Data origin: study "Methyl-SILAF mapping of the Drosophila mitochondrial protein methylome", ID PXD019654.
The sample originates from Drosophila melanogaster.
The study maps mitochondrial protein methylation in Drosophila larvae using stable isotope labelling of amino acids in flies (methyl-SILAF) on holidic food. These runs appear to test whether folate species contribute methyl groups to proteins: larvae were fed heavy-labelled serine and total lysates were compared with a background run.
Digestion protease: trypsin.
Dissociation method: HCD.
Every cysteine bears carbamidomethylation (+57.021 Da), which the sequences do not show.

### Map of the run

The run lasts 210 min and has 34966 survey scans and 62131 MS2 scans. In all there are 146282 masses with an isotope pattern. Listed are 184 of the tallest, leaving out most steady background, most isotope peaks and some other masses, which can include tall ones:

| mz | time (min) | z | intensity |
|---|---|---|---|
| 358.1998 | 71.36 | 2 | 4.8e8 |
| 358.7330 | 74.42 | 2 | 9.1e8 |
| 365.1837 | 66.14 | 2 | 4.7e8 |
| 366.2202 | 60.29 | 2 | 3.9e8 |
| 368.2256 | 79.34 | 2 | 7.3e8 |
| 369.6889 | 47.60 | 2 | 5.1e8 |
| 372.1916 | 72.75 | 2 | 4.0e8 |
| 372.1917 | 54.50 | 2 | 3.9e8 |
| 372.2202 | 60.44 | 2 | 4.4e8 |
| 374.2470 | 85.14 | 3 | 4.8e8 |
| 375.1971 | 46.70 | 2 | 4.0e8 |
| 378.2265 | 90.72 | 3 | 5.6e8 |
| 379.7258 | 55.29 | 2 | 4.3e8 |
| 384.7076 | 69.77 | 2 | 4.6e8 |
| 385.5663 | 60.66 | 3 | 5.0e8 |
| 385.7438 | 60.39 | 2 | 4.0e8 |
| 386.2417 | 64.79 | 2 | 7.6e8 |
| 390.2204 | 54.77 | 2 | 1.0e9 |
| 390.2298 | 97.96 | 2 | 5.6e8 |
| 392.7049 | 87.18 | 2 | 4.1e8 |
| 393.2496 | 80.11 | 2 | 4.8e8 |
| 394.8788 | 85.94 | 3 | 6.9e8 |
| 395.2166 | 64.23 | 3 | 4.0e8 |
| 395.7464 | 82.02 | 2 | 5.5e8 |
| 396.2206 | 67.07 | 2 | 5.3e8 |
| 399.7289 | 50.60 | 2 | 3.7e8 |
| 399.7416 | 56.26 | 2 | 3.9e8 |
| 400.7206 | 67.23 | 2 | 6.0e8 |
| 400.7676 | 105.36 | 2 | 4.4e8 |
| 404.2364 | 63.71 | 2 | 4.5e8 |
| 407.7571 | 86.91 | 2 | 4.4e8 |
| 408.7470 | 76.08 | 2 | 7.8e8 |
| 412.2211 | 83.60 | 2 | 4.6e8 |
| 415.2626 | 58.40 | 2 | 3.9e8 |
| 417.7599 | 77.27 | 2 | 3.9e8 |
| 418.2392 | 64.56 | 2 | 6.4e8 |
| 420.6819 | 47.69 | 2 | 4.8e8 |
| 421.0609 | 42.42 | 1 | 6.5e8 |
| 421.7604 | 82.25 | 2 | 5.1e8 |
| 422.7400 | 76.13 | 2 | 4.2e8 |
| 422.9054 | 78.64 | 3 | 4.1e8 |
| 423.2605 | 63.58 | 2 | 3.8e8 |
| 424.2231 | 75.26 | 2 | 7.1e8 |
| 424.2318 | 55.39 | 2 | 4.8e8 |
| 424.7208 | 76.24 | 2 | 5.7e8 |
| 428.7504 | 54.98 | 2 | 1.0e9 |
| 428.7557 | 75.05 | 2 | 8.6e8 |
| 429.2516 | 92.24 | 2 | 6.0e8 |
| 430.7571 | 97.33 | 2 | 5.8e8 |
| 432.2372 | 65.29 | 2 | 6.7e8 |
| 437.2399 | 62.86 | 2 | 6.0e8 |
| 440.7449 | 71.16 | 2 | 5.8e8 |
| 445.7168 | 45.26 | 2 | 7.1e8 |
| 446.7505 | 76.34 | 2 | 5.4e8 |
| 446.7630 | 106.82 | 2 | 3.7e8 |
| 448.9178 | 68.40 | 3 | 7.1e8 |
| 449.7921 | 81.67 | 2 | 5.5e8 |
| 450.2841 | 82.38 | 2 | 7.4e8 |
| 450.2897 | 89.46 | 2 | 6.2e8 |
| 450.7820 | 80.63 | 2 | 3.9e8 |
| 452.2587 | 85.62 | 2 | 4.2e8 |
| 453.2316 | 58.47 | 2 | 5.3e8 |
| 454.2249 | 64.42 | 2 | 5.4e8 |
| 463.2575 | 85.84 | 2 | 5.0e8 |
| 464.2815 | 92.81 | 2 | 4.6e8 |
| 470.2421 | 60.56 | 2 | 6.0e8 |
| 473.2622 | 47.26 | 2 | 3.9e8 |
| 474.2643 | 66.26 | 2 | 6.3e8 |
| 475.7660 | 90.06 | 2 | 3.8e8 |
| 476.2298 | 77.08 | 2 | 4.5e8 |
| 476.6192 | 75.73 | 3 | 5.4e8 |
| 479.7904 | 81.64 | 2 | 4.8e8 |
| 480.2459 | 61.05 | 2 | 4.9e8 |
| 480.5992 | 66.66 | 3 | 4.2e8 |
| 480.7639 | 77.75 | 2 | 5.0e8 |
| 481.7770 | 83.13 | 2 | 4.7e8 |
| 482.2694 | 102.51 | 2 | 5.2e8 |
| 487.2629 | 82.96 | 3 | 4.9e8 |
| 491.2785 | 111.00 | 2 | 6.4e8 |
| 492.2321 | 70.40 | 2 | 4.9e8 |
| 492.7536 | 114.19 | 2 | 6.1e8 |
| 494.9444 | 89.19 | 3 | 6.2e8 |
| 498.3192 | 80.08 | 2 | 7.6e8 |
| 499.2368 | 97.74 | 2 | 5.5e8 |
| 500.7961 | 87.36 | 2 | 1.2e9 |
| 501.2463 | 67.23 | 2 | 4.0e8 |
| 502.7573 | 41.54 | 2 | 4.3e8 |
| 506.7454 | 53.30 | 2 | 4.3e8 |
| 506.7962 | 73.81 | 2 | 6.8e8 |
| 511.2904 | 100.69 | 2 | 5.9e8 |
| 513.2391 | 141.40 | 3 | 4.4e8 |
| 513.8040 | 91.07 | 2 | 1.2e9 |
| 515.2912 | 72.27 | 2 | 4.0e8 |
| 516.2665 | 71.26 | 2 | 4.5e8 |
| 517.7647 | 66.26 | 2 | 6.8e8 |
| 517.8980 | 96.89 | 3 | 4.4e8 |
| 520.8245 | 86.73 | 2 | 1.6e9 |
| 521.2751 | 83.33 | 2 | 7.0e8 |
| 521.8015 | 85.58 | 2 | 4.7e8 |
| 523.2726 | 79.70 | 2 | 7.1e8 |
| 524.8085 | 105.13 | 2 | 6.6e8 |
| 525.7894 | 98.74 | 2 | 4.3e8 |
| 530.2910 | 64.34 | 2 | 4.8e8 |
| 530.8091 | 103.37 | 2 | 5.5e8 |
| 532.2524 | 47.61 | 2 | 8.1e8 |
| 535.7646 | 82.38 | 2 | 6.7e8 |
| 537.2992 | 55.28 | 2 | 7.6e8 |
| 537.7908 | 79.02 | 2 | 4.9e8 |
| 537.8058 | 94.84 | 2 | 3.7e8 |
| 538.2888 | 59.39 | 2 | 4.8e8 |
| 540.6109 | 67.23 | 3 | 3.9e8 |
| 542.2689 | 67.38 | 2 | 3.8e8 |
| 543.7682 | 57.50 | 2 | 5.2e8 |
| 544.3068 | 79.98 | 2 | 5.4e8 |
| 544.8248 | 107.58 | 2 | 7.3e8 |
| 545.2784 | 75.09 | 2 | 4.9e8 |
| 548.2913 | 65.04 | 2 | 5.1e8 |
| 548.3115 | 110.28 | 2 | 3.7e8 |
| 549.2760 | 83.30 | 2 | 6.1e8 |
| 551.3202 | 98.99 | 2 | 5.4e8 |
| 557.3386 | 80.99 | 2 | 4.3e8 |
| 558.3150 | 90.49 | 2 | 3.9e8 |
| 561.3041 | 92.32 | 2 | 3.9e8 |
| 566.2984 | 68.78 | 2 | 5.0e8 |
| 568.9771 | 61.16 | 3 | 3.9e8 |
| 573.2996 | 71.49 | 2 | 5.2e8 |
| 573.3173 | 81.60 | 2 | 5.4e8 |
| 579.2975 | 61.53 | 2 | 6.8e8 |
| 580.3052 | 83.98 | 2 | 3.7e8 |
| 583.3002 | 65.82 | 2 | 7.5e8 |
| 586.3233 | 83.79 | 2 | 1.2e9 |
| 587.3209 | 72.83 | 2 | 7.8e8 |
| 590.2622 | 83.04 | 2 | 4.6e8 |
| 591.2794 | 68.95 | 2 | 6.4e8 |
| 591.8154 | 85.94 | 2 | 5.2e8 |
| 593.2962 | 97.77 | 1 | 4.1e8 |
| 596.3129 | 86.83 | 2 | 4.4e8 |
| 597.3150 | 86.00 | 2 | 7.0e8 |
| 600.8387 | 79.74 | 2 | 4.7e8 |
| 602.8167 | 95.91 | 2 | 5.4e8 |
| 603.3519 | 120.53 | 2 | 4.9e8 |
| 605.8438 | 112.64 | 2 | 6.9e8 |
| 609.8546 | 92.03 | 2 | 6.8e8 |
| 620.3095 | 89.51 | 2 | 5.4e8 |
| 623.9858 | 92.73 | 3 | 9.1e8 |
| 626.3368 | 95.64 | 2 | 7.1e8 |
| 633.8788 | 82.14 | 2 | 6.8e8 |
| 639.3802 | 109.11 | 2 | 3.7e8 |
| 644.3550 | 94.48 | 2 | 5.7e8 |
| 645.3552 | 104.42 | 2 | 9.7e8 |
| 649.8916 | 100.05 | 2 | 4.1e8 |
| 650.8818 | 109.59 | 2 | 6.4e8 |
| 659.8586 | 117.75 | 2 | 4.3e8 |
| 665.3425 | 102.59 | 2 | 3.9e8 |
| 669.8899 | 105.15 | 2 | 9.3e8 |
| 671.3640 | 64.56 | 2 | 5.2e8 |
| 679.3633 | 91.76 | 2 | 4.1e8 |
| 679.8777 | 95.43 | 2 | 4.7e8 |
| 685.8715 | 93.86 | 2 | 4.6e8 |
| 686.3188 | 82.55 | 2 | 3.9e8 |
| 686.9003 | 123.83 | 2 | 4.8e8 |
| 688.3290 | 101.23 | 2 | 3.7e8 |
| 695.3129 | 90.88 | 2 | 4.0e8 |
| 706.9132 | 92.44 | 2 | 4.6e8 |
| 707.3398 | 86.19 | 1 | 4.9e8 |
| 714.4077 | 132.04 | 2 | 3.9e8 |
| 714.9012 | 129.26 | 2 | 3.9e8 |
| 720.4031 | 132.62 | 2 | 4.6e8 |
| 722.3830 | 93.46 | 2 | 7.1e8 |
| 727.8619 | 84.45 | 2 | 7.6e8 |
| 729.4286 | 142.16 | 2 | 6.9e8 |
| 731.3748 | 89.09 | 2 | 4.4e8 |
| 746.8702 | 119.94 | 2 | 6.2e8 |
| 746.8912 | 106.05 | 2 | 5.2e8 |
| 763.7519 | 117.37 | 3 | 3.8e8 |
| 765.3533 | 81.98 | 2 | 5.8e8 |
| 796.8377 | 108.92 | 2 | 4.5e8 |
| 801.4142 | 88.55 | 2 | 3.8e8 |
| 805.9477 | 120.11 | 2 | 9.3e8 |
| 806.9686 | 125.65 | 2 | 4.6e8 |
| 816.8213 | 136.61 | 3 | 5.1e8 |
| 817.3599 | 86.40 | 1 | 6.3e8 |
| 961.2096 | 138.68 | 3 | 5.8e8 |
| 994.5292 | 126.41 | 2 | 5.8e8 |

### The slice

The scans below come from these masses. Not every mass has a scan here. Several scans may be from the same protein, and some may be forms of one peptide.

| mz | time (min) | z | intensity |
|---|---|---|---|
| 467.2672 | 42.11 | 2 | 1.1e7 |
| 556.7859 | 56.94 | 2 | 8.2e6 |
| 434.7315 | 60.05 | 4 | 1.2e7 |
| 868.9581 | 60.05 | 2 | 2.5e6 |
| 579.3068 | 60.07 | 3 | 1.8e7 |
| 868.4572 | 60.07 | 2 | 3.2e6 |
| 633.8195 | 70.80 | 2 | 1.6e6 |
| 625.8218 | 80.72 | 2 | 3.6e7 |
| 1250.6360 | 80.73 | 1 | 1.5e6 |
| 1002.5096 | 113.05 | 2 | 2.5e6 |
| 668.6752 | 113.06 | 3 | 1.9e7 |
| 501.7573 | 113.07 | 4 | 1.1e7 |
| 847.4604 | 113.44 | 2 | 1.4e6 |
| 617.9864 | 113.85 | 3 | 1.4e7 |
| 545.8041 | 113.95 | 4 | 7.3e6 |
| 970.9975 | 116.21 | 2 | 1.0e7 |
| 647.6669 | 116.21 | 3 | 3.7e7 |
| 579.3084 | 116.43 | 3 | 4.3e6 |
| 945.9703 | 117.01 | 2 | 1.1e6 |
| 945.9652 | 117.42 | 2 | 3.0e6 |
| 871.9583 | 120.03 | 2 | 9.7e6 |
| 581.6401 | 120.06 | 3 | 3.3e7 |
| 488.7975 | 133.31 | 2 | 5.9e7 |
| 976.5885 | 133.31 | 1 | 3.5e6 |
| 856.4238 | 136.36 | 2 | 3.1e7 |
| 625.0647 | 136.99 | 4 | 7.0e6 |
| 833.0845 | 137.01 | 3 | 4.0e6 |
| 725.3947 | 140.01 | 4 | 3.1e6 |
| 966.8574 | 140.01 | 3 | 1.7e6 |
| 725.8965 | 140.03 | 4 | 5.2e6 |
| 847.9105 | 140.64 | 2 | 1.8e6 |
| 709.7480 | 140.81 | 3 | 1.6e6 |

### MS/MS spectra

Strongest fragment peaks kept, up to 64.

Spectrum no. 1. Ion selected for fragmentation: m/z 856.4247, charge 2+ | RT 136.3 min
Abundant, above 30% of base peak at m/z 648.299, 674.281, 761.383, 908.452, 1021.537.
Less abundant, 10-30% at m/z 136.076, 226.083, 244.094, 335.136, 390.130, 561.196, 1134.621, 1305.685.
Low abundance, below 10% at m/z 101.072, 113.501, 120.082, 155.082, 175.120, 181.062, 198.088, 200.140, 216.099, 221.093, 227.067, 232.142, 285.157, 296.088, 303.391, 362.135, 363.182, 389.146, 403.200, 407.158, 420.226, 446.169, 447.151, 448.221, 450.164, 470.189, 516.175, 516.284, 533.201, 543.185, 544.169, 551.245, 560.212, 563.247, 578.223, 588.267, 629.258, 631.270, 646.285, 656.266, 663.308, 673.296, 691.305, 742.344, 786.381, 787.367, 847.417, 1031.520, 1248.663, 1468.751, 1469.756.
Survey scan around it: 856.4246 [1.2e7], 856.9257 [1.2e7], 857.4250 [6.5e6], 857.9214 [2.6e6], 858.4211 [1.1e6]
ID: QDYGNIIFLPGMMGR
Reliability: 0.99
Protein: Probable cytochrome P450 12a5, mitochondrial (Cyp12a5, Q9VE01)
Peak annotations: 175.120 is y_1, 232.142 is y_2, 363.182 is y_3, 551.245 is y_5, 648.299 is y_6, 761.383 is y_7, 908.452 is y_8, 1021.537 is y_9, 1134.621 is y_10, 1248.663 is y_11, 1305.685 is y_12, 1468.751 is y_13, 244.094 is b_2, 407.158 is b_3, 578.223 is b_5, 691.305 is b_6, 631.270 is y_6-NH3, 226.083 is b_2-H2O, 227.067 is b_2-NH3, 389.146 is b_3-H2O, 390.130 is b_3-NH3, 446.169 is b_4-H2O, 447.151 is b_4-NH3, 560.212 is b_5-H2O, 561.196 is b_5-NH3, 673.296 is b_6-H2O, 674.281 is b_6-NH3, 786.381 is b_7-H2O, 787.367 is b_7-NH3, 101.072 is a_1, 216.099 is a_2, 663.308 is a_6, 847.417 is precursor-H2O^2+, 155.082 is PG internal, 221.093 is YG internal, 285.157 is GNI internal, 335.136 is YGN internal, 448.221 is YGNI internal, 450.164 is DYGN internal, 120.082 is F immonium, 136.076 is Y immonium, 1469.756 is y_13 isotope

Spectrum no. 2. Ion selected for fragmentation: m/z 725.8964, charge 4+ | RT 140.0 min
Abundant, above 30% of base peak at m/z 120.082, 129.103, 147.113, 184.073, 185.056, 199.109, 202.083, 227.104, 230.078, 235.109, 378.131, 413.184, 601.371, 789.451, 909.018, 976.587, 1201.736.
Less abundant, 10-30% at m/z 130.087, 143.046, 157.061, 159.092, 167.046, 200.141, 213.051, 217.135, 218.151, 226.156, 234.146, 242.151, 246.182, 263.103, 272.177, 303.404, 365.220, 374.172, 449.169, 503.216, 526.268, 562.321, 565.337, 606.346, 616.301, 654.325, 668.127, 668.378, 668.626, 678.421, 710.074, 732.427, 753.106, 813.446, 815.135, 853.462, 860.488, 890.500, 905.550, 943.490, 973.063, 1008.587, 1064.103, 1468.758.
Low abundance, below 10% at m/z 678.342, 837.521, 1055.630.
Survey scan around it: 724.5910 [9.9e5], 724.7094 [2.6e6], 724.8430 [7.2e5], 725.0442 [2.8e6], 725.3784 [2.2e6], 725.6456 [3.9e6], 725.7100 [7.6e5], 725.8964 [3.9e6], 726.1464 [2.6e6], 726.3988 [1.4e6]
ID: NDPEWLQAKPFEEIPKANILSLFAK as its M+2 isotope
Reliability: 0.99
Protein: Probable cytochrome P450 12a5, mitochondrial (Cyp12a5, Q9VE01)
Peak annotations: 147.113 is y_1, 218.151 is y_2, 365.220 is y_3, 565.337 is y_5, 678.421 is y_6, 905.550 is y_8, 976.587 is y_9, 1201.736 is y_11, 601.371 is y_11^2+, 860.488 is y_15^2+, 909.018 is y_16^2+, 606.346 is y_16^3+, 973.063 is y_17^2+, 1008.587 is y_18^2+, 753.106 is y_20^3+, 815.135 is y_21^3+, 890.500 is y_23^3+, 668.127 is y_23^4+, 230.078 is b_2, 129.103 is y_1-H2O, 130.087 is y_1-NH3, 200.141 is y_2-H2O, 1064.103 is y_19-NH3^2+, 213.051 is b_2-NH3, 202.083 is a_2, 199.109 is PE-CO internal, 226.156 is KP internal, 227.104 is PE internal, 242.151 is LQ internal, 374.172 is PFE internal, 413.184 is PEW internal, 503.216 is PFEE internal, 526.268 is PEWL internal, 616.301 is PFEEI internal, 654.325 is PEWLQ internal, 120.082 is F immonium, 159.092 is W immonium, 668.378 is y_23^4+ isotope, 668.626 is y_23^4+ 2nd isotope

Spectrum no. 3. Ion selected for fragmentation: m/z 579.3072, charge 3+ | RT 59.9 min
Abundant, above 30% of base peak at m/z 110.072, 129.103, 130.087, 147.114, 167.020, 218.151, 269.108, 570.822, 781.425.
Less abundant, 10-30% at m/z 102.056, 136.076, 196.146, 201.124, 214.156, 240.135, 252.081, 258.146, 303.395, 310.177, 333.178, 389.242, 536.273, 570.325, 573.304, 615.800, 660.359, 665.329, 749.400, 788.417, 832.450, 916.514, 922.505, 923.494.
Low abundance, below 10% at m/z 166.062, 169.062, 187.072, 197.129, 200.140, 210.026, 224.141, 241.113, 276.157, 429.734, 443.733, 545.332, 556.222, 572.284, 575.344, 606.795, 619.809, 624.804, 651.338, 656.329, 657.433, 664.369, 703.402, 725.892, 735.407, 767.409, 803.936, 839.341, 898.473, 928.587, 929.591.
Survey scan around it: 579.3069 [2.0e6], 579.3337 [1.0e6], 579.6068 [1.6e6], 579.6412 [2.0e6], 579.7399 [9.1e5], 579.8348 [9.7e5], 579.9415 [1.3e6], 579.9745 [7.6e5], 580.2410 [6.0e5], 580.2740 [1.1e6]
ID: EGVVRPEHEQSVLEK
Reliability: 0.99
Protein: Probable cytochrome P450 12a5, mitochondrial (Cyp12a5, Q9VE01)
Peak annotations: 147.114 is y_1, 276.157 is y_2, 389.242 is y_3, 575.344 is y_5, 703.402 is y_6, 832.450 is y_7, 725.892 is y_12^2+, 803.936 is y_14^2+, 187.072 is b_2, 767.409 is b_7, 624.804 is b_11^2+, 129.103 is y_1-H2O, 130.087 is y_1-NH3, 169.062 is b_2-H2O, 749.400 is b_7-H2O, 443.733 is b_8-H2O^2+, 572.284 is b_10-H2O^2+, 615.800 is b_11-H2O^2+, 665.329 is b_12-H2O^2+, 102.056 is a_1, 258.146 is a_3, 573.304 is precursor-H2O^3+, 110.072 is H immonium
Another precursor seems to contribute: QLKQDLVDAK [z=2] - 218.151 is y_2, 333.178 is y_3, 545.332 is y_5, 660.359 is y_6, 788.417 is y_7, 916.514 is y_8

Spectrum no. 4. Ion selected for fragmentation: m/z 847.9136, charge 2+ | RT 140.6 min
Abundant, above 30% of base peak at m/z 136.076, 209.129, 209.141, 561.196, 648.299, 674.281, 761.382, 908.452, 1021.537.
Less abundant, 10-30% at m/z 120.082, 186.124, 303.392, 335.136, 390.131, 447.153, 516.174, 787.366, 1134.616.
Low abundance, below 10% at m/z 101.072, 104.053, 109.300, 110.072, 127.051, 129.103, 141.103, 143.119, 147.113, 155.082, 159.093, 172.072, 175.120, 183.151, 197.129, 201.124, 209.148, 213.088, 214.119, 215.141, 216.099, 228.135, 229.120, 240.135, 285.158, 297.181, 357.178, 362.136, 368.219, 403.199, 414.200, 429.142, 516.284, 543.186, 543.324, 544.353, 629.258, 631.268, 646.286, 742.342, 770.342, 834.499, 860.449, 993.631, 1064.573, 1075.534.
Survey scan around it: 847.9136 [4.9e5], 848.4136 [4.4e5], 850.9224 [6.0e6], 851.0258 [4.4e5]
Compared with scan 1, the neutral mass is about 17.02 Da lighter. The peaks in common include scan 1's y_1, y_6, y_7, y_8, y_9 and y_10. Moved by the same mass: scan 1's b_3 to 390.131, b_5 to 561.196, b_6 to 674.281.
ID: [Gln->pyro-Glu]-QDYGNIIFLPGMMGR
Reliability: 0.99
Protein: Probable cytochrome P450 12a5, mitochondrial (Cyp12a5, Q9VE01)
Peak annotations: 175.120 is y_1, 648.299 is y_6, 761.382 is y_7, 908.452 is y_8, 1021.537 is y_9, 1134.616 is y_10, 390.131 is b_3, 447.153 is b_4, 561.196 is b_5, 674.281 is b_6, 787.366 is b_7, 631.268 is y_6-NH3, 429.142 is b_4-H2O, 543.186 is b_5-H2O, 770.342 is b_7-NH3, 362.136 is a_3, 646.286 is a_6, 155.082 is PG internal, 172.072 is GN internal, 228.135 is NI internal, 285.158 is GNI internal, 335.136 is YGN internal, 101.072 is Q immonium, 104.053 is M immonium, 120.082 is F immonium, 136.076 is Y immonium

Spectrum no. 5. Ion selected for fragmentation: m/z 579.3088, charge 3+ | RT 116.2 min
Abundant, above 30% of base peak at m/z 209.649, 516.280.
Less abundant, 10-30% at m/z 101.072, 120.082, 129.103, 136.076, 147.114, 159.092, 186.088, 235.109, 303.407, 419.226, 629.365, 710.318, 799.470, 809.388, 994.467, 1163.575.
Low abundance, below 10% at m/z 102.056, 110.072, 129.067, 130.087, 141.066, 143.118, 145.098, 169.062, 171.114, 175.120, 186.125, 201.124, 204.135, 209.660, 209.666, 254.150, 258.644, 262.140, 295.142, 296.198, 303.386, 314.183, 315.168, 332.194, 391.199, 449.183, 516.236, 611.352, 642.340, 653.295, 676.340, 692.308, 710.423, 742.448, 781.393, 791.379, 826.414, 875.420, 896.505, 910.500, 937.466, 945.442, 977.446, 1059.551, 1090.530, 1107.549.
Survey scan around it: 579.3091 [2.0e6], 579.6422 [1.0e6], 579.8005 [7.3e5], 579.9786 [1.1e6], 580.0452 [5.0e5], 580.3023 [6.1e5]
ID: KDFFDGVQGIIPSQGK
Reliability: 0.99
Protein: Probable cytochrome P450 12a5, mitochondrial (Cyp12a5, Q9VE01)
Peak annotations: 147.114 is y_1, 204.135 is y_2, 332.194 is y_3, 419.226 is y_4, 516.280 is y_5, 258.644 is y_5^2+, 629.365 is y_6, 742.448 is y_7, 799.470 is y_8, 391.199 is b_3, 653.295 is b_5, 710.318 is b_6, 809.388 is b_7, 994.467 is b_9, 1107.549 is b_10, 129.103 is y_1-H2O, 130.087 is y_1-NH3, 186.125 is y_2-H2O, 314.183 is y_3-H2O, 315.168 is y_3-NH3, 611.352 is y_6-H2O, 910.500 is y_9-NH3, 692.308 is b_6-H2O, 791.379 is b_7-H2O, 977.446 is b_9-NH3, 1090.530 is b_10-NH3, 781.393 is a_7, 143.118 is GI-CO internal, 171.114 is GI internal, 186.088 is QG internal, 101.072 is Q immonium, 120.082 is F immonium

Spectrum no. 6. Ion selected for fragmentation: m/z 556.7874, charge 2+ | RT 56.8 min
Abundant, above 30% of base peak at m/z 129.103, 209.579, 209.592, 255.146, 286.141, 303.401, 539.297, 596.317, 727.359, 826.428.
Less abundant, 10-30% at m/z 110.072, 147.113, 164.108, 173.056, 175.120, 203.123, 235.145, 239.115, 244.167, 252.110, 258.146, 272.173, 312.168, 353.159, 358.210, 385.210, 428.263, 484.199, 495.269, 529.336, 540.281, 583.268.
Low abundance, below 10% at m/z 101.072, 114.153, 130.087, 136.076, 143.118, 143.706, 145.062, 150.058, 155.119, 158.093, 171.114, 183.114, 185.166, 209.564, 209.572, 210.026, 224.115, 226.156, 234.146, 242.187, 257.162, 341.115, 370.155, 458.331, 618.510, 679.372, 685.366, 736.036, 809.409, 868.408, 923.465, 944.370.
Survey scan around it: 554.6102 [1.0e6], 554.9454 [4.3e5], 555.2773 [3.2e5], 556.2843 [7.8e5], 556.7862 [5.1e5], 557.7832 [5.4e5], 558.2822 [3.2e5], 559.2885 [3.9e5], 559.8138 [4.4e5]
ID: DGLVMTHNPK as its M+1 isotope
Reliability: 0.99
Protein: Probable cytochrome P450 12a5, mitochondrial (Cyp12a5, Q9VE01)
Peak annotations: 147.113 is y_1, 244.167 is y_2, 358.210 is y_3, 495.269 is y_4, 596.317 is y_5, 727.359 is y_6, 826.428 is y_7, 173.056 is b_2, 286.141 is b_3, 385.210 is b_4, 868.408 is b_8, 129.103 is y_1-H2O, 130.087 is y_1-NH3, 226.156 is y_2-H2O, 145.062 is a_2, 258.146 is a_3, 353.159 is THN internal, 370.155 is MTH internal, 484.199 is MTHN internal, 110.072 is H immonium

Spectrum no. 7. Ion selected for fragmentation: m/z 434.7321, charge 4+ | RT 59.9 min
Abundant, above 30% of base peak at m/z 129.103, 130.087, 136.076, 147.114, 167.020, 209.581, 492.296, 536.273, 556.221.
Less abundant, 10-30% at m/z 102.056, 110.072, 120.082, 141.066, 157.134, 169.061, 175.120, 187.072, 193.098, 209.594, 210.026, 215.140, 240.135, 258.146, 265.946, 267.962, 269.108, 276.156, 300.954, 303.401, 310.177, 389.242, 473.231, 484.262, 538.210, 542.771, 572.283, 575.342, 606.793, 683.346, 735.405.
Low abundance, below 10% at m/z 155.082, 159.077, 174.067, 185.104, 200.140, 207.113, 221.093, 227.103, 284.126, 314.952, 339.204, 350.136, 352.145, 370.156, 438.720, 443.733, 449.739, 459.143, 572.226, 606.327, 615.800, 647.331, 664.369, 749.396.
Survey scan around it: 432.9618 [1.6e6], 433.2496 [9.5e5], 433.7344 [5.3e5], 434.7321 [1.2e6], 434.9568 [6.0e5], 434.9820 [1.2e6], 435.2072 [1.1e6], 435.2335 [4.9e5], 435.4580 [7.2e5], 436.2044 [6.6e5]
Same neutral mass as scan 3, in a different charge state and at about the same time. Recurring here: scan 3's b_2, y_1, y_2, y_3 and y_5.
ID: EGVVRPEHEQSVLEK
Reliability: 0.90
Protein: Probable cytochrome P450 12a5, mitochondrial (Cyp12a5, Q9VE01)
Peak annotations: 147.114 is y_1, 276.156 is y_2, 389.242 is y_3, 575.342 is y_5, 484.262 is y_12^3+, 187.072 is b_2, 129.103 is y_1-H2O, 130.087 is y_1-NH3, 169.061 is b_2-H2O, 749.396 is b_7-H2O, 443.733 is b_8-H2O^2+, 572.283 is b_10-H2O^2+, 615.800 is b_11-H2O^2+, 102.056 is a_1, 159.077 is a_2, 258.146 is a_3, 110.072 is H immonium

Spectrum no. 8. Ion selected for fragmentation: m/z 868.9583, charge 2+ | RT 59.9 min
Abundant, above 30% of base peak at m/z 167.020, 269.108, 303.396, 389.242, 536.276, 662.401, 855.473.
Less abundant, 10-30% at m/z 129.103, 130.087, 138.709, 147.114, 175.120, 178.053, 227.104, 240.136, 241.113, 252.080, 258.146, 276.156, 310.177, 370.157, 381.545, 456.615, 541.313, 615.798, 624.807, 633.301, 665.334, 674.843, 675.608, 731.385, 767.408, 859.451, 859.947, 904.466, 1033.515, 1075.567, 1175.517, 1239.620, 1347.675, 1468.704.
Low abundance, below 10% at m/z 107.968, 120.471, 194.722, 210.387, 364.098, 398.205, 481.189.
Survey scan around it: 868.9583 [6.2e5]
ID: EGVVRPEHEQSVLEK as its M+1 isotope
Reliability: 0.99
Protein: Probable cytochrome P450 12a5, mitochondrial (Cyp12a5, Q9VE01)
Peak annotations: 147.114 is y_1, 276.156 is y_2, 389.242 is y_3, 541.313 is b_5, 767.408 is b_7, 904.466 is b_8, 1033.515 is b_9, 624.807 is b_11^2+, 1347.675 is b_12, 129.103 is y_1-H2O, 130.087 is y_1-NH3, 615.798 is b_11-H2O^2+, 665.334 is b_12-H2O^2+, 258.146 is a_3, 859.451 is precursor-H2O^2+, 859.947 is precursor-NH3^2+

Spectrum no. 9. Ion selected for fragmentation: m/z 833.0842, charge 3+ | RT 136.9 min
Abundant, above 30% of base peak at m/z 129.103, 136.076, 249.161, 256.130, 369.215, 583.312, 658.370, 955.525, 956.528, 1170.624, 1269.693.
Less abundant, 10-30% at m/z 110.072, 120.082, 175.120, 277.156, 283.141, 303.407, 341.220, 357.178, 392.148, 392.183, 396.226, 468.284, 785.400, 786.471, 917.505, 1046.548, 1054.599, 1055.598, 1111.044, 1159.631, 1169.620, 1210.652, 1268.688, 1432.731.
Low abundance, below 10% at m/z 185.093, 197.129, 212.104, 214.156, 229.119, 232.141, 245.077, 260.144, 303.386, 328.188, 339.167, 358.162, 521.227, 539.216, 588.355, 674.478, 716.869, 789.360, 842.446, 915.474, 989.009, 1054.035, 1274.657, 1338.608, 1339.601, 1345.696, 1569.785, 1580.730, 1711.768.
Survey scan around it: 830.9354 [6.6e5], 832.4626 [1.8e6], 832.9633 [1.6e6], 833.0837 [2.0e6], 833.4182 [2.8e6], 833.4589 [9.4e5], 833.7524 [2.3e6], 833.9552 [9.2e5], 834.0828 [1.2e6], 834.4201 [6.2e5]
ID: YLDEFFLHSADLEMKPSLWR
Reliability: 0.99
Protein: Probable cytochrome P450 12a5, mitochondrial (Cyp12a5, Q9VE01)
Peak annotations: 175.120 is y_1, 658.370 is y_5, 786.471 is y_6, 917.505 is y_7, 1046.548 is y_8, 1159.631 is y_9, 1274.657 is y_10, 1345.696 is y_11, 1432.731 is y_12, 716.869 is y_12^2+, 1569.785 is y_13, 785.400 is y_13^2+, 915.474 is y_15^2+, 989.009 is y_16^2+, 1111.044 is y_18^2+, 277.156 is b_2, 392.183 is b_3, 521.227 is b_4, 1338.608 is b_11, 1580.730 is b_13, 1711.768 is b_14, 249.161 is a_2, 358.162 is LDE internal, 392.148 is DEF internal, 539.216 is DEFF internal, 110.072 is H immonium, 120.082 is F immonium, 136.076 is Y immonium, 1339.601 is b_11 isotope

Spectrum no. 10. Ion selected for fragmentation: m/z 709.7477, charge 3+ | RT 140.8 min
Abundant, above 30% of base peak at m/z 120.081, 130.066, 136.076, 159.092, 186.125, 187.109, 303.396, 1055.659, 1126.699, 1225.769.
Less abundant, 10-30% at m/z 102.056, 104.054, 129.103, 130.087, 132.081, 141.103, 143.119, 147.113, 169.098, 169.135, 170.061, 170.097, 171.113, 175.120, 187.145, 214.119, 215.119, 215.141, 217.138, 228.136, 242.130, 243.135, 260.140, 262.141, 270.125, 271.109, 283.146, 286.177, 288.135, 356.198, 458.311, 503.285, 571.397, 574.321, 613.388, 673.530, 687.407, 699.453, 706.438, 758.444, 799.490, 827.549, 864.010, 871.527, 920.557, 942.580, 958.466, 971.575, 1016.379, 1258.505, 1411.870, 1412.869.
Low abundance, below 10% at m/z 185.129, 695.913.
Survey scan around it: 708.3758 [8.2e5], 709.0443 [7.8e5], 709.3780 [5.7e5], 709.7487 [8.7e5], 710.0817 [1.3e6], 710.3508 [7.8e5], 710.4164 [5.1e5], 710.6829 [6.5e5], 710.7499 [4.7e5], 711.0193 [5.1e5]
ID: WTLESVSVVALDKQLGLLR
Reliability: 0.99
Protein: Probable cytochrome P450 12a5, mitochondrial (Cyp12a5, Q9VE01)
Peak annotations: 175.120 is y_1, 458.311 is y_4, 571.397 is y_5, 699.453 is y_6, 827.549 is y_7, 942.580 is y_8, 1055.659 is y_9, 1126.699 is y_10, 1225.769 is y_11, 613.388 is y_11^2+, 1411.870 is y_13, 706.438 is y_13^2+, 799.490 is y_15^2+, 864.010 is y_16^2+, 920.557 is y_17^2+, 288.135 is b_2, 270.125 is b_2-H2O, 260.140 is a_2, 286.177 is VSV internal, 102.056 is E immonium, 159.092 is W immonium, 1412.869 is y_13 isotope

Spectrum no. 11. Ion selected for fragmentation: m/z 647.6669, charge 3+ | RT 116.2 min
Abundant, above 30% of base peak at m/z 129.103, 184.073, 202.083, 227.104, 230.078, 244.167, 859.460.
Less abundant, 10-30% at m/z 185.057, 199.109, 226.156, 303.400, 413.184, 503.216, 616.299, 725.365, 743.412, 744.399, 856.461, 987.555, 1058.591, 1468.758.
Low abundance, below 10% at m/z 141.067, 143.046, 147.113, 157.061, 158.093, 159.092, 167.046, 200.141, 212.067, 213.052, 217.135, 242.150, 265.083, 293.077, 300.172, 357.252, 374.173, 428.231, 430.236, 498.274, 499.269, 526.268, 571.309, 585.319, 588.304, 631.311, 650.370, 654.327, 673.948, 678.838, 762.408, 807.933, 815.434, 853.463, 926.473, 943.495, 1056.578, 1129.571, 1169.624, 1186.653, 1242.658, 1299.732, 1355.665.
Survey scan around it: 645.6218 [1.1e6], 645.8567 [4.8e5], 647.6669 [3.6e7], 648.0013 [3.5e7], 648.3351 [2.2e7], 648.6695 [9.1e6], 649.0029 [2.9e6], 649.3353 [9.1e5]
ID: NDPEWLQAKPFEEIPK
Reliability: 0.99
Protein: Probable cytochrome P450 12a5, mitochondrial (Cyp12a5, Q9VE01)
Peak annotations: 147.113 is y_1, 244.167 is y_2, 357.252 is y_3, 762.408 is y_6, 859.460 is y_7, 430.236 is y_7^2+, 987.555 is y_8, 1058.591 is y_9, 1186.653 is y_10, 1299.732 is y_11, 650.370 is y_11^2+, 743.412 is y_12^2+, 807.933 is y_13^2+, 856.461 is y_14^2+, 571.309 is y_14^3+, 230.078 is b_2, 129.103 is y_1-H2O, 226.156 is y_2-H2O, 744.399 is y_6-H2O, 1169.624 is y_10-NH3, 585.319 is y_10-NH3^2+, 212.067 is b_2-H2O, 213.052 is b_2-NH3, 202.083 is a_2, 199.109 is PE-CO internal, 200.141 is AK internal, 227.104 is PE internal, 242.150 is LQ internal, 300.172 is WL internal, 374.173 is PFE internal, 413.184 is PEW internal, 428.231 is WLQ internal, 499.269 is WLQA internal, 503.216 is PFEE internal, 526.268 is PEWL internal, 616.299 is PFEEI internal, 654.327 is PEWLQ internal, 725.365 is PEWLQA internal, 159.092 is W immonium

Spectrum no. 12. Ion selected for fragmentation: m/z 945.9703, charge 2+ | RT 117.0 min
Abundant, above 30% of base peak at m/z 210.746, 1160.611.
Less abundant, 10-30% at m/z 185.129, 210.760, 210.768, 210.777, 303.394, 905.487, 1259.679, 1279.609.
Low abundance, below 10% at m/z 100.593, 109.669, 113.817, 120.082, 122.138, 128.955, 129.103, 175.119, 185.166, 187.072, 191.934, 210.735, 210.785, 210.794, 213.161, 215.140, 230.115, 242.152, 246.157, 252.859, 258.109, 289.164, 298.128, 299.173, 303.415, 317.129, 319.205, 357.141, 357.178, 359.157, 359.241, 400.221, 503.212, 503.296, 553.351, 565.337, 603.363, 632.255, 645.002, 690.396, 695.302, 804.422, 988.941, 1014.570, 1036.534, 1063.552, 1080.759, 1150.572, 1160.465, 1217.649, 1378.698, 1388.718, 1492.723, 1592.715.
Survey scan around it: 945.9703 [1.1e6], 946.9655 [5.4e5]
ID: DASTQEVPGNFLETINR
Reliability: 0.99
Protein: Probable cytochrome P450 12a5, mitochondrial (Cyp12a5, Q9VE01)
Peak annotations: 175.119 is y_1, 289.164 is y_2, 503.296 is y_4, 1063.552 is y_9, 1160.611 is y_10, 1259.679 is y_11, 1388.718 is y_12, 187.072 is b_2, 503.212 is b_5, 632.255 is b_6, 357.141 is b_4-H2O, 357.178 is QEV internal, 359.157 is TQE internal, 120.082 is F immonium

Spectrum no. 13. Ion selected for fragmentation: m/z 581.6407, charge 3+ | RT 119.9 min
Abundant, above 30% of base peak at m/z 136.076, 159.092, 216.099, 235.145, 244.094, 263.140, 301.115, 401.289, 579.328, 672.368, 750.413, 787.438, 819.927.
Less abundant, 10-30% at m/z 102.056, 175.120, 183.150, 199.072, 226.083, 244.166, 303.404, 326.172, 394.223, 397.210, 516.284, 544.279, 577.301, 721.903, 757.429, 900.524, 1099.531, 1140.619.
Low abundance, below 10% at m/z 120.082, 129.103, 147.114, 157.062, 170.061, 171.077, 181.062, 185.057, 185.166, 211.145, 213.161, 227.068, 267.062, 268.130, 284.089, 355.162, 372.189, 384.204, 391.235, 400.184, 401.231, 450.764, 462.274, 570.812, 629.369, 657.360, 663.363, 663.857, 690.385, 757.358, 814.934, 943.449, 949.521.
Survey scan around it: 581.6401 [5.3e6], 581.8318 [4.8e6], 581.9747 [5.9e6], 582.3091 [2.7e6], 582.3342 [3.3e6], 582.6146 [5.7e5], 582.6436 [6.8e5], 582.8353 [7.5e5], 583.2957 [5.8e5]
ID: NEGVWPFRPGSDILR
Reliability: 0.99
Protein: Probable cytochrome P450 12a5, mitochondrial (Cyp12a5, Q9VE01)
Peak annotations: 175.120 is y_1, 401.289 is y_3, 757.429 is y_7, 579.328 is y_10^2+, 672.368 is y_11^2+, 721.903 is y_12^2+, 750.413 is y_13^2+, 814.934 is y_14^2+, 244.094 is b_2, 301.115 is b_3, 400.184 is b_4, 1140.619 is y_10-NH3, 570.812 is y_10-NH3^2+, 663.363 is y_11-H2O^2+, 663.857 is y_11-NH3^2+, 226.083 is b_2-H2O, 227.068 is b_2-NH3, 284.089 is b_3-NH3, 216.099 is a_2, 372.189 is a_4, 401.231 is PFR internal, 102.056 is E immonium, 120.082 is F immonium, 159.092 is W immonium
Another precursor seems to contribute: YVIPIDAFPK [z=2] - 147.114 is y_1, 244.166 is y_2, 263.140 is b_2, 391.235 is y_3, 462.274 is y_4, 577.301 is y_5, 690.385 is y_6, 787.438 is y_7, 900.524 is y_8

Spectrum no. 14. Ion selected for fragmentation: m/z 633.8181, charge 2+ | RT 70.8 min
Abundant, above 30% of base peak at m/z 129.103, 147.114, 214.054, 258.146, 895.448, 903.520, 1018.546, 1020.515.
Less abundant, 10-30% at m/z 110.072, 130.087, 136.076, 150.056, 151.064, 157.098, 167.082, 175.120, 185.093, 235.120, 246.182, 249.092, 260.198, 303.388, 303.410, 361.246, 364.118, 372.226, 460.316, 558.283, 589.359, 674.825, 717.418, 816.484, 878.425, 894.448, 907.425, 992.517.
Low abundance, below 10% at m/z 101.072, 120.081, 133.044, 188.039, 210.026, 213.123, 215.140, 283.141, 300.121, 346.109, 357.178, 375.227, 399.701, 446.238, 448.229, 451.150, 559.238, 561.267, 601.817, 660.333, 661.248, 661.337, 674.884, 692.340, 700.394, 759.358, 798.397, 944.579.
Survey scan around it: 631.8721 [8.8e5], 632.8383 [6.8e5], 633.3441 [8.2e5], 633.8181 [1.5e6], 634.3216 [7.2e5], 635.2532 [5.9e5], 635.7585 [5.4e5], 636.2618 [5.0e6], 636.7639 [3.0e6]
ID: TM[Oxidation]DSVQEVTLK
Reliability: 0.99
Protein: Probable cytochrome P450 12a5, mitochondrial (Cyp12a5, Q9VE01)
Peak annotations: 147.114 is y_1, 260.198 is y_2, 361.246 is y_3, 460.316 is y_4, 589.359 is y_5, 717.418 is y_6, 816.484 is y_7, 903.520 is y_8, 1018.546 is y_9, 249.092 is b_2, 364.118 is b_3, 451.150 is b_4, 129.103 is y_1-H2O, 130.087 is y_1-NH3, 700.394 is y_6-NH3, 185.093 is b_2-CH4SO, 300.121 is b_3-CH4SO, 346.109 is b_3-H2O, 661.248 is b_6-NH3, 601.817 is precursor-CH4SO^2+, 357.178 is VQE internal, 101.072 is Q immonium

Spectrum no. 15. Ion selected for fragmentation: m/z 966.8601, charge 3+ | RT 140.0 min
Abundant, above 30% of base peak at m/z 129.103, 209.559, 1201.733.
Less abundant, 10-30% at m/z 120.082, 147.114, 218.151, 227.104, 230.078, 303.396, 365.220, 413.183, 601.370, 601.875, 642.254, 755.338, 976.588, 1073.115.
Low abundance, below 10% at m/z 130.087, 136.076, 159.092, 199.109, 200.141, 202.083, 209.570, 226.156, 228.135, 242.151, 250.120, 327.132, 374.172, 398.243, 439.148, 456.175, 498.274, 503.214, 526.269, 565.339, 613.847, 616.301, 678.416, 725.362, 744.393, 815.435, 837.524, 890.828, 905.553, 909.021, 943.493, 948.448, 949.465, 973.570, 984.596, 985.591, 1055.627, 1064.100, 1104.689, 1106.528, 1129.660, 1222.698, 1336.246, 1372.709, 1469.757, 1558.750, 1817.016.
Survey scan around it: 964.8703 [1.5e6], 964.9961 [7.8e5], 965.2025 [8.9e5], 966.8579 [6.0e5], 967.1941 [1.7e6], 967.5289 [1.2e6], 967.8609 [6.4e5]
Against scan 11, this peptide measures about 957.58 Da heavier. The peaks in common include scan 11's b_2 and y_1. Moved by the same mass, divided by the ion's charge: that scan's y_2 to 1201.733 (y_11 here), y_7 to 1817.016 (y_16 here), y_7^2+ to 909.021 (y_16^2+ here).
ID: NDPEWLQAKPFEEIPKANILSLFAK
Reliability: 0.99
Protein: Probable cytochrome P450 12a5, mitochondrial (Cyp12a5, Q9VE01)
Peak annotations: 147.114 is y_1, 218.151 is y_2, 365.220 is y_3, 565.339 is y_5, 678.416 is y_6, 905.553 is y_8, 976.588 is y_9, 1104.689 is y_10, 1201.733 is y_11, 601.370 is y_11^2+, 1817.016 is y_16, 909.021 is y_16^2+, 230.078 is b_2, 327.132 is b_3, 456.175 is b_4, 642.254 is b_5, 755.338 is b_6, 129.103 is y_1-H2O, 130.087 is y_1-NH3, 200.141 is y_2-H2O, 1064.100 is y_19-NH3^2+, 439.148 is b_4-NH3, 202.083 is a_2, 374.172 is PFE internal, 413.183 is PEW internal, 503.214 is PFEE internal, 526.269 is PEWL internal, 616.301 is PFEEI internal, 725.362 is PEWLQA internal, 120.082 is F immonium, 159.092 is W immonium, 601.875 is y_11^2+ isotope

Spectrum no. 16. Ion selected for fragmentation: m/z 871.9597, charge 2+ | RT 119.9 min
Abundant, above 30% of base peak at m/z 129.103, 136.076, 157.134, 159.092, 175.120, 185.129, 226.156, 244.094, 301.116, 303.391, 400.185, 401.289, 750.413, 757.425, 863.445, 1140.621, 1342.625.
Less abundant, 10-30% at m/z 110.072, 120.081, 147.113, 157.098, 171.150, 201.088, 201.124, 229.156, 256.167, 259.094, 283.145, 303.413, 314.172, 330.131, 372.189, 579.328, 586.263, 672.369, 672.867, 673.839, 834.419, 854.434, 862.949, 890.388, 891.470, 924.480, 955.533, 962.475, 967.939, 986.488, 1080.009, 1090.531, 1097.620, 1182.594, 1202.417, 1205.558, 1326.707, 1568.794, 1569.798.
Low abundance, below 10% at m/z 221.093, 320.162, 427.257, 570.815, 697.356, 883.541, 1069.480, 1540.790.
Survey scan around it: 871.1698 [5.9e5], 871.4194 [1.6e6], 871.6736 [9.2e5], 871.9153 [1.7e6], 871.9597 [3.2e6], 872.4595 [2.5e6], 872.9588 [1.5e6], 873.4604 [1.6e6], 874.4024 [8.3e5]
Same neutral mass as scan 13, at another charge and at about the same time. Recurring here: scan 13's b_3, b_4, y_1, y_3, y_7, y_10^2+, y_11^2+ and y_13^2+.
ID: NEGVWPFRPGSDILR
Reliability: 0.99
Protein: Probable cytochrome P450 12a5, mitochondrial (Cyp12a5, Q9VE01)
Peak annotations: 175.120 is y_1, 401.289 is y_3, 757.425 is y_7, 579.328 is y_10^2+, 672.369 is y_11^2+, 750.413 is y_13^2+, 244.094 is b_2, 301.116 is b_3, 400.185 is b_4, 586.263 is b_5, 986.488 is b_8, 1342.625 is b_12, 1568.794 is b_14, 1140.621 is y_10-NH3, 570.815 is y_10-NH3^2+, 1326.707 is y_11-NH3, 372.189 is a_4, 1540.790 is a_14, 862.949 is precursor-H2O^2+, 863.445 is precursor-NH3^2+, 129.103 is GV-CO internal, 157.098 is GV internal, 120.081 is F immonium, 159.092 is W immonium, 672.867 is y_11^2+ isotope, 1569.798 is b_14 isotope

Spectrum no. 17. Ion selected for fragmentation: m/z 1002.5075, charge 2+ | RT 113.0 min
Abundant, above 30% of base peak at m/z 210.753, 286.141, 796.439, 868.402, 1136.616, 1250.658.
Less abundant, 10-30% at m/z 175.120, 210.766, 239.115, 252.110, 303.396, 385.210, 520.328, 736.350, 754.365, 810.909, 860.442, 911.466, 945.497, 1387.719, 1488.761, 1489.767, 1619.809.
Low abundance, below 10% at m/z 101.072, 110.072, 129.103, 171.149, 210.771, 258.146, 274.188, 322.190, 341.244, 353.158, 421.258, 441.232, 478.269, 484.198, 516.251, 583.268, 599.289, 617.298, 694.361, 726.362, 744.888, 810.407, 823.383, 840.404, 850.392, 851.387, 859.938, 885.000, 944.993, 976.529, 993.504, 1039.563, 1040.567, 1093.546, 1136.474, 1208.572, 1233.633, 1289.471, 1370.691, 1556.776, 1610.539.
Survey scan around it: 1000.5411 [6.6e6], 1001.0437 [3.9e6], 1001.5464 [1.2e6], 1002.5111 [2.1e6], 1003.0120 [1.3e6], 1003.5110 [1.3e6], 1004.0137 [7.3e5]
ID: DGLVMTHNPKDFEVVFR
Reliability: 0.99
Protein: Probable cytochrome P450 12a5, mitochondrial (Cyp12a5, Q9VE01)
Peak annotations: 175.120 is y_1, 322.190 is y_2, 421.258 is y_3, 520.328 is y_4, 796.439 is y_6, 911.466 is y_7, 1039.563 is y_8, 1136.616 is y_9, 1250.658 is y_10, 1387.719 is y_11, 694.361 is y_11^2+, 1488.761 is y_12, 744.888 is y_12^2+, 1619.809 is y_13, 810.407 is y_13^2+, 859.938 is y_14^2+, 944.993 is y_16^2+, 286.141 is b_3, 385.210 is b_4, 516.251 is b_5, 617.298 is b_6, 754.365 is b_7, 868.402 is b_8, 1093.546 is b_10, 1208.572 is b_11, 1233.633 is y_10-NH3, 1370.691 is y_11-NH3, 599.289 is b_6-H2O, 736.350 is b_7-H2O, 850.392 is b_8-H2O, 258.146 is a_3, 726.362 is a_7, 840.404 is a_8, 993.504 is precursor-H2O^2+, 239.115 is TH internal, 252.110 is HN internal, 353.158 is THN internal, 484.198 is MTHN internal, 110.072 is H immonium, 810.909 is y_13^2+ isotope, 860.442 is y_14^2+ isotope, 945.497 is y_16^2+ isotope, 1489.767 is y_12 isotope

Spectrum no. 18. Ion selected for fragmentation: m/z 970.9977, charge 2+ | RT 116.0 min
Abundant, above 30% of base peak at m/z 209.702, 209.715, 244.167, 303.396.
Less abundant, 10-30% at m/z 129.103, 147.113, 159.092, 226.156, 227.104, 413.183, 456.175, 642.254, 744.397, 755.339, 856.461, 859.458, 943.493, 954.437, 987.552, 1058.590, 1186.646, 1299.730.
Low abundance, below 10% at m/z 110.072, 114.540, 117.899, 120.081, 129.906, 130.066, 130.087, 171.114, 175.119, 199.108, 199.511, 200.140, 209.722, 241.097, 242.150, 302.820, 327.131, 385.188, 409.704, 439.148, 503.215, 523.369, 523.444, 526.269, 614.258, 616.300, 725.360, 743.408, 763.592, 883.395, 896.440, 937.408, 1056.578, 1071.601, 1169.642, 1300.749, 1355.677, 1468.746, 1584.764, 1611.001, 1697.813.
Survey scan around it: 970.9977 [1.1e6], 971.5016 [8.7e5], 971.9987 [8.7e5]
The same neutral mass as scan 11, at another charge and at about the same time. The peaks in common include scan 11's y_2, y_7, y_8, y_9, y_10, y_11, y_12^2+ and y_14^2+.
ID: NDPEWLQAKPFEEIPK
Reliability: 0.99
Protein: Probable cytochrome P450 12a5, mitochondrial (Cyp12a5, Q9VE01)
Peak annotations: 147.113 is y_1, 244.167 is y_2, 859.458 is y_7, 987.552 is y_8, 1058.590 is y_9, 1186.646 is y_10, 1299.730 is y_11, 743.408 is y_12^2+, 856.461 is y_14^2+, 327.131 is b_3, 456.175 is b_4, 642.254 is b_5, 755.339 is b_6, 883.395 is b_7, 954.437 is b_8, 1697.813 is b_14, 129.103 is y_1-H2O, 130.087 is y_1-NH3, 226.156 is y_2-H2O, 744.397 is y_6-H2O, 439.148 is b_4-NH3, 937.408 is b_8-NH3, 614.258 is a_5, 199.108 is PE-CO internal, 200.140 is AK internal, 227.104 is PE internal, 242.150 is LQ internal, 413.183 is PEW internal, 503.215 is PFEE internal, 526.269 is PEWL internal, 616.300 is PFEEI internal, 725.360 is PEWLQA internal, 120.081 is F immonium, 159.092 is W immonium

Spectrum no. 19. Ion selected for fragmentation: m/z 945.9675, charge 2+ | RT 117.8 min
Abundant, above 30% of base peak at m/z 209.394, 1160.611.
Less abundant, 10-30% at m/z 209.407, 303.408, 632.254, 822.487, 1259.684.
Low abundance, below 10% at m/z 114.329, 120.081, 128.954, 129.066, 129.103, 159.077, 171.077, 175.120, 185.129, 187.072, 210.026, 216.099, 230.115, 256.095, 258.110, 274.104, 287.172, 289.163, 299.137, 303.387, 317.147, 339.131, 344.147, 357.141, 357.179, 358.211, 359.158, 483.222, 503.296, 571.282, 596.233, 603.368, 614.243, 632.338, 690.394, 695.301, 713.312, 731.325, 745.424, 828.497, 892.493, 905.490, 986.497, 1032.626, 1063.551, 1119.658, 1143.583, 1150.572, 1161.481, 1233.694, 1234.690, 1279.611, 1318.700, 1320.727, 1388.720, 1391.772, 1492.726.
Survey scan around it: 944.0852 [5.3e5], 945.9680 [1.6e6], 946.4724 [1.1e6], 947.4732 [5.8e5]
Same precursor as scan 12. Recurring here: that scan's b_6, y_1, y_2, y_4, y_9, y_10, y_11 and y_12.
ID: DASTQEVPGNFLETINR
Reliability: 0.99
Protein: Probable cytochrome P450 12a5, mitochondrial (Cyp12a5, Q9VE01)
Peak annotations: 175.120 is y_1, 289.163 is y_2, 503.296 is y_4, 632.338 is y_5, 745.424 is y_6, 892.493 is y_7, 1063.551 is y_9, 1160.611 is y_10, 1259.684 is y_11, 1388.720 is y_12, 187.072 is b_2, 274.104 is b_3, 632.254 is b_6, 731.325 is b_7, 1143.583 is y_10-NH3, 256.095 is b_3-H2O, 357.141 is b_4-H2O, 614.243 is b_6-H2O, 713.312 is b_7-H2O, 159.077 is a_2, 230.115 is TQ internal, 258.110 is QE internal, 299.137 is STQ-H2O internal, 317.147 is STQ internal, 357.179 is QEV internal, 359.158 is TQE internal, 120.081 is F immonium

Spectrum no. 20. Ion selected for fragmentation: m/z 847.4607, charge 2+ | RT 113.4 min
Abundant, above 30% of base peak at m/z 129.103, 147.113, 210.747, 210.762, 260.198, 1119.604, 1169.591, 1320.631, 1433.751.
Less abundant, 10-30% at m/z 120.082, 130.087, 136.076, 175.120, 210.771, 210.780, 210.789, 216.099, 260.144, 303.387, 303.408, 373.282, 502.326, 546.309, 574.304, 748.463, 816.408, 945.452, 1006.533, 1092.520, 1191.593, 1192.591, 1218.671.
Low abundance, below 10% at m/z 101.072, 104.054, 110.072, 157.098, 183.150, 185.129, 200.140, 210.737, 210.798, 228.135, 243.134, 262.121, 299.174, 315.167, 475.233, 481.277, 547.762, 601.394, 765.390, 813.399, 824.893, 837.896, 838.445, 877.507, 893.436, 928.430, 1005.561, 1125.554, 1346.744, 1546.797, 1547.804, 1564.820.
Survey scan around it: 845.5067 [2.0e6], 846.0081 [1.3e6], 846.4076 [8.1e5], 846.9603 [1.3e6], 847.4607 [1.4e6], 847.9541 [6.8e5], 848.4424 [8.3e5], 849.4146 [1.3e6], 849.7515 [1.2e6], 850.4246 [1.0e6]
ID: KMSQVNQEFVELIK as its M+1 isotope
Reliability: 0.99
Protein: Probable cytochrome P450 12a5, mitochondrial (Cyp12a5, Q9VE01)
Peak annotations: 147.113 is y_1, 260.198 is y_2, 373.282 is y_3, 502.326 is y_4, 601.394 is y_5, 748.463 is y_6, 877.507 is y_7, 1005.561 is y_8, 1119.604 is y_9, 1218.671 is y_10, 1346.744 is y_11, 1564.820 is y_13, 260.144 is b_2, 475.233 is b_4, 574.304 is b_5, 816.408 is b_7, 945.452 is b_8, 1092.520 is b_9, 1191.593 is b_10, 1320.631 is b_11, 1546.797 is b_13, 129.103 is y_1-H2O, 130.087 is y_1-NH3, 928.430 is b_8-NH3, 765.390 is b_13-NH3^2+, 546.309 is a_5, 838.445 is precursor-NH3^2+, 200.140 is QV-CO internal, 216.099 is SQ internal, 228.135 is QV internal, 243.134 is EL internal, 315.167 is SQV internal, 101.072 is Q immonium, 104.054 is M immonium, 120.082 is F immonium, 1192.591 is b_10 isotope, 1547.804 is b_13 isotope

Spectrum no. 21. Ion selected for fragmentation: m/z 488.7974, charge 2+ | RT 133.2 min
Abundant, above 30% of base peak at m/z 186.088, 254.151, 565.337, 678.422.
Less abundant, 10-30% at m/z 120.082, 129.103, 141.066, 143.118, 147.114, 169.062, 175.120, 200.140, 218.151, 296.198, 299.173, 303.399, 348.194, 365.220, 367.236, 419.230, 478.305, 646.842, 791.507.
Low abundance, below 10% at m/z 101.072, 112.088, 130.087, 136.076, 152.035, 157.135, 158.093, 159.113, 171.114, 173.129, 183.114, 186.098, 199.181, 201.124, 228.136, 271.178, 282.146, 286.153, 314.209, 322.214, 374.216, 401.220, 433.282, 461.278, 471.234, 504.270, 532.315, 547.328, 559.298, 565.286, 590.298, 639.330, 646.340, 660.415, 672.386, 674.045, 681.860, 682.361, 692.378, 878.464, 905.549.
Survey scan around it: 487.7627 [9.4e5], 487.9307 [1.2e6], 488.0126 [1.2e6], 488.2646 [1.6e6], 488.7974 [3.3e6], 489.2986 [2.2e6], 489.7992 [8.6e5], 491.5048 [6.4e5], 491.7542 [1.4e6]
Compared with scan 15, this peptide measures about 1921.98 Da lighter. The peaks in common include scan 15's y_1, y_2, y_3, y_5, y_6 and y_8.
ID: ANILSLFAK
Reliability: 0.99
Protein: Probable cytochrome P450 12a5, mitochondrial (Cyp12a5, Q9VE01)
Peak annotations: 147.114 is y_1, 218.151 is y_2, 365.220 is y_3, 478.305 is y_4, 565.337 is y_5, 678.422 is y_6, 791.507 is y_7, 905.549 is y_8, 186.088 is b_2, 299.173 is b_3, 129.103 is y_1-H2O, 130.087 is y_1-NH3, 200.140 is y_2-H2O, 201.124 is y_2-NH3, 348.194 is y_3-NH3, 461.278 is y_4-NH3, 547.328 is y_5-H2O, 660.415 is y_6-H2O, 169.062 is b_2-NH3, 282.146 is b_3-NH3, 158.093 is a_2, 271.178 is a_3, 228.136 is NI internal, 296.198 is ILS-H2O internal, 314.209 is ILS internal, 419.230 is SLFA internal, 120.082 is F immonium

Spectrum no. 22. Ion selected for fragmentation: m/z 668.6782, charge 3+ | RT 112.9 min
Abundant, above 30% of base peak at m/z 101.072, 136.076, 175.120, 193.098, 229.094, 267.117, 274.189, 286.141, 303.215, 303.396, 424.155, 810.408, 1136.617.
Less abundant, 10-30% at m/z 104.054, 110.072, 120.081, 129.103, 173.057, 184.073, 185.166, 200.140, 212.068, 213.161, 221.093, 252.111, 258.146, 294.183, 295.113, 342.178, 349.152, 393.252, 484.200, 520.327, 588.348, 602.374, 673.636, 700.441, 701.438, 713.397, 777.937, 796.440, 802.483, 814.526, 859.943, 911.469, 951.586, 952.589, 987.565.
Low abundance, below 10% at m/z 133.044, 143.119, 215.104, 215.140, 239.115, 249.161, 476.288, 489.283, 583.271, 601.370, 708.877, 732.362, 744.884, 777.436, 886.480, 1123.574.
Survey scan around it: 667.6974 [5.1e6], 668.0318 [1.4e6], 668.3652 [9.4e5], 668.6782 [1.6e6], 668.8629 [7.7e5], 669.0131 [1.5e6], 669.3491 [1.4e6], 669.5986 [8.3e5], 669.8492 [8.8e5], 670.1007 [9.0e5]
The same neutral mass as scan 17, in a different charge state and at about the same time. Shared peaks include that scan's y_1, y_4, y_6, y_7, y_9, y_12^2+, y_13^2+ and y_14^2+.
ID: DGLVMTHNPKDFEVVFR
Reliability: 0.99
Protein: Probable cytochrome P450 12a5, mitochondrial (Cyp12a5, Q9VE01)
Peak annotations: 175.120 is y_1, 520.327 is y_4, 796.440 is y_6, 911.469 is y_7, 1136.617 is y_9, 744.884 is y_12^2+, 810.408 is y_13^2+, 859.943 is y_14^2+, 173.057 is b_2, 286.141 is b_3, 258.146 is a_3, 484.200 is MTHN internal, 104.054 is M immonium, 110.072 is H immonium, 120.081 is F immonium

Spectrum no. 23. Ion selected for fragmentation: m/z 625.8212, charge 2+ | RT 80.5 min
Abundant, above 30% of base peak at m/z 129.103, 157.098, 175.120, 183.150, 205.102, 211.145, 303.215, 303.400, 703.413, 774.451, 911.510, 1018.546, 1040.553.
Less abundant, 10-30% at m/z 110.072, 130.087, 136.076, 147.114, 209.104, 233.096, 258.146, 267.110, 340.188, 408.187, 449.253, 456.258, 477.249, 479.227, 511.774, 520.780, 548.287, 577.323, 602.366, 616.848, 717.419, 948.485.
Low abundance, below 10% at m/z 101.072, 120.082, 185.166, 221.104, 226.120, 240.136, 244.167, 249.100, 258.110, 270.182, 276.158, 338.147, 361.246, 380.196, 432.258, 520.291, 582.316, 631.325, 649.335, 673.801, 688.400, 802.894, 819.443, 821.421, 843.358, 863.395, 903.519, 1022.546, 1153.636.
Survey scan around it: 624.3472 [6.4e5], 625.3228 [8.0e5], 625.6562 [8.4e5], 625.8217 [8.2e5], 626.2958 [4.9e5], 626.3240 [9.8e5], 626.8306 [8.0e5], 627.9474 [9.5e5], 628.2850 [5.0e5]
Compared with scan 14, the neutral mass is about 15.99 Da lighter. Shared peaks include scan 14's y_1, y_3, y_6, y_8 and y_9. Shifted by that mass: that scan's b_2 to 233.096.
ID: TMDSVQEVTLK
Reliability: 0.90
Protein: Probable cytochrome P450 12a5, mitochondrial (Cyp12a5, Q9VE01)
Peak annotations: 147.114 is y_1, 361.246 is y_3, 717.419 is y_6, 903.519 is y_8, 1018.546 is y_9, 233.096 is b_2, 129.103 is y_1-H2O, 130.087 is y_1-NH3, 205.102 is a_2, 101.072 is Q immonium

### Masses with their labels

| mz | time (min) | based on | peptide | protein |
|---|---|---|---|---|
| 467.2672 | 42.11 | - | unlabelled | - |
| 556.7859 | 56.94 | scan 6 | DGLVMTHNPK as its M+1 isotope | Cyp12a5 |
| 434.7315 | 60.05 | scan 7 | EGVVRPEHEQSVLEK | Cyp12a5 |
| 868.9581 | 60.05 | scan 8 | EGVVRPEHEQSVLEK as its M+1 isotope | Cyp12a5 |
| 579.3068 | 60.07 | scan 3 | EGVVRPEHEQSVLEK | Cyp12a5 |
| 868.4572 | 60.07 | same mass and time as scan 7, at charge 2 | EGVVRPEHEQSVLEK | Cyp12a5 |
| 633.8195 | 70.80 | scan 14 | TM[Oxidation]DSVQEVTLK | Cyp12a5 |
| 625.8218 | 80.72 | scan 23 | TMDSVQEVTLK | Cyp12a5 |
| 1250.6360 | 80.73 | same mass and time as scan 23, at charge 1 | TMDSVQEVTLK | Cyp12a5 |
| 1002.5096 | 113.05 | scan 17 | DGLVMTHNPKDFEVVFR | Cyp12a5 |
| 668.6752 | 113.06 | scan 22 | DGLVMTHNPKDFEVVFR | Cyp12a5 |
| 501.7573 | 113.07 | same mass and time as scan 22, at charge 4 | DGLVMTHNPKDFEVVFR | Cyp12a5 |
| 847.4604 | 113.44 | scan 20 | KMSQVNQEFVELIK as its M+1 isotope | Cyp12a5 |
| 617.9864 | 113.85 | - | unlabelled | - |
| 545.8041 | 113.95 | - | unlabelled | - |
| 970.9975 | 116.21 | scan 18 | NDPEWLQAKPFEEIPK | Cyp12a5 |
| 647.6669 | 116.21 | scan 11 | NDPEWLQAKPFEEIPK | Cyp12a5 |
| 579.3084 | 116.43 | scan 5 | KDFFDGVQGIIPSQGK | Cyp12a5 |
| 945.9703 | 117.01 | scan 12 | DASTQEVPGNFLETINR | Cyp12a5 |
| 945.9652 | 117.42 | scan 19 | DASTQEVPGNFLETINR | Cyp12a5 |
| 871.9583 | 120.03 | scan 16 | NEGVWPFRPGSDILR | Cyp12a5 |
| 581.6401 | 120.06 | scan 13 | NEGVWPFRPGSDILR | Cyp12a5 |
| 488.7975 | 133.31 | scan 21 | ANILSLFAK | Cyp12a5 |
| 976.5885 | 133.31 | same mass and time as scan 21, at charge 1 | ANILSLFAK | Cyp12a5 |
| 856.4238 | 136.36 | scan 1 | QDYGNIIFLPGMMGR | Cyp12a5 |
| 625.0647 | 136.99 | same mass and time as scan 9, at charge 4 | YLDEFFLHSADLEMKPSLWR | Cyp12a5 |
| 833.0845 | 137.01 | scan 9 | YLDEFFLHSADLEMKPSLWR | Cyp12a5 |
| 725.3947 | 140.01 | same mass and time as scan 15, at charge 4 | NDPEWLQAKPFEEIPKANILSLFAK | Cyp12a5 |
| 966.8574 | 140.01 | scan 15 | NDPEWLQAKPFEEIPKANILSLFAK | Cyp12a5 |
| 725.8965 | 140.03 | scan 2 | NDPEWLQAKPFEEIPKANILSLFAK as its M+2 isotope | Cyp12a5 |
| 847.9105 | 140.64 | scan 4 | [Gln->pyro-Glu]-QDYGNIIFLPGMMGR | Cyp12a5 |
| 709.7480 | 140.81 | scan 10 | WTLESVSVVALDKQLGLLR | Cyp12a5 |

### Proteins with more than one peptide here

- Scans 1, 2, 3, 4, 5, 6, 7, 8, 9, 10, 11, 12, 13, 14, 15, 16, 17, 18, 19, 20, 21, 22 and 23: 14 peptides of Probable cytochrome P450 12a5, mitochondrial (Cyp12a5, Q9VE01). These scans cover residues 37-61, 83-129, 137-152, 177-190, 194-229, 243-262, 275-285 and 300-314 of its 536 residues.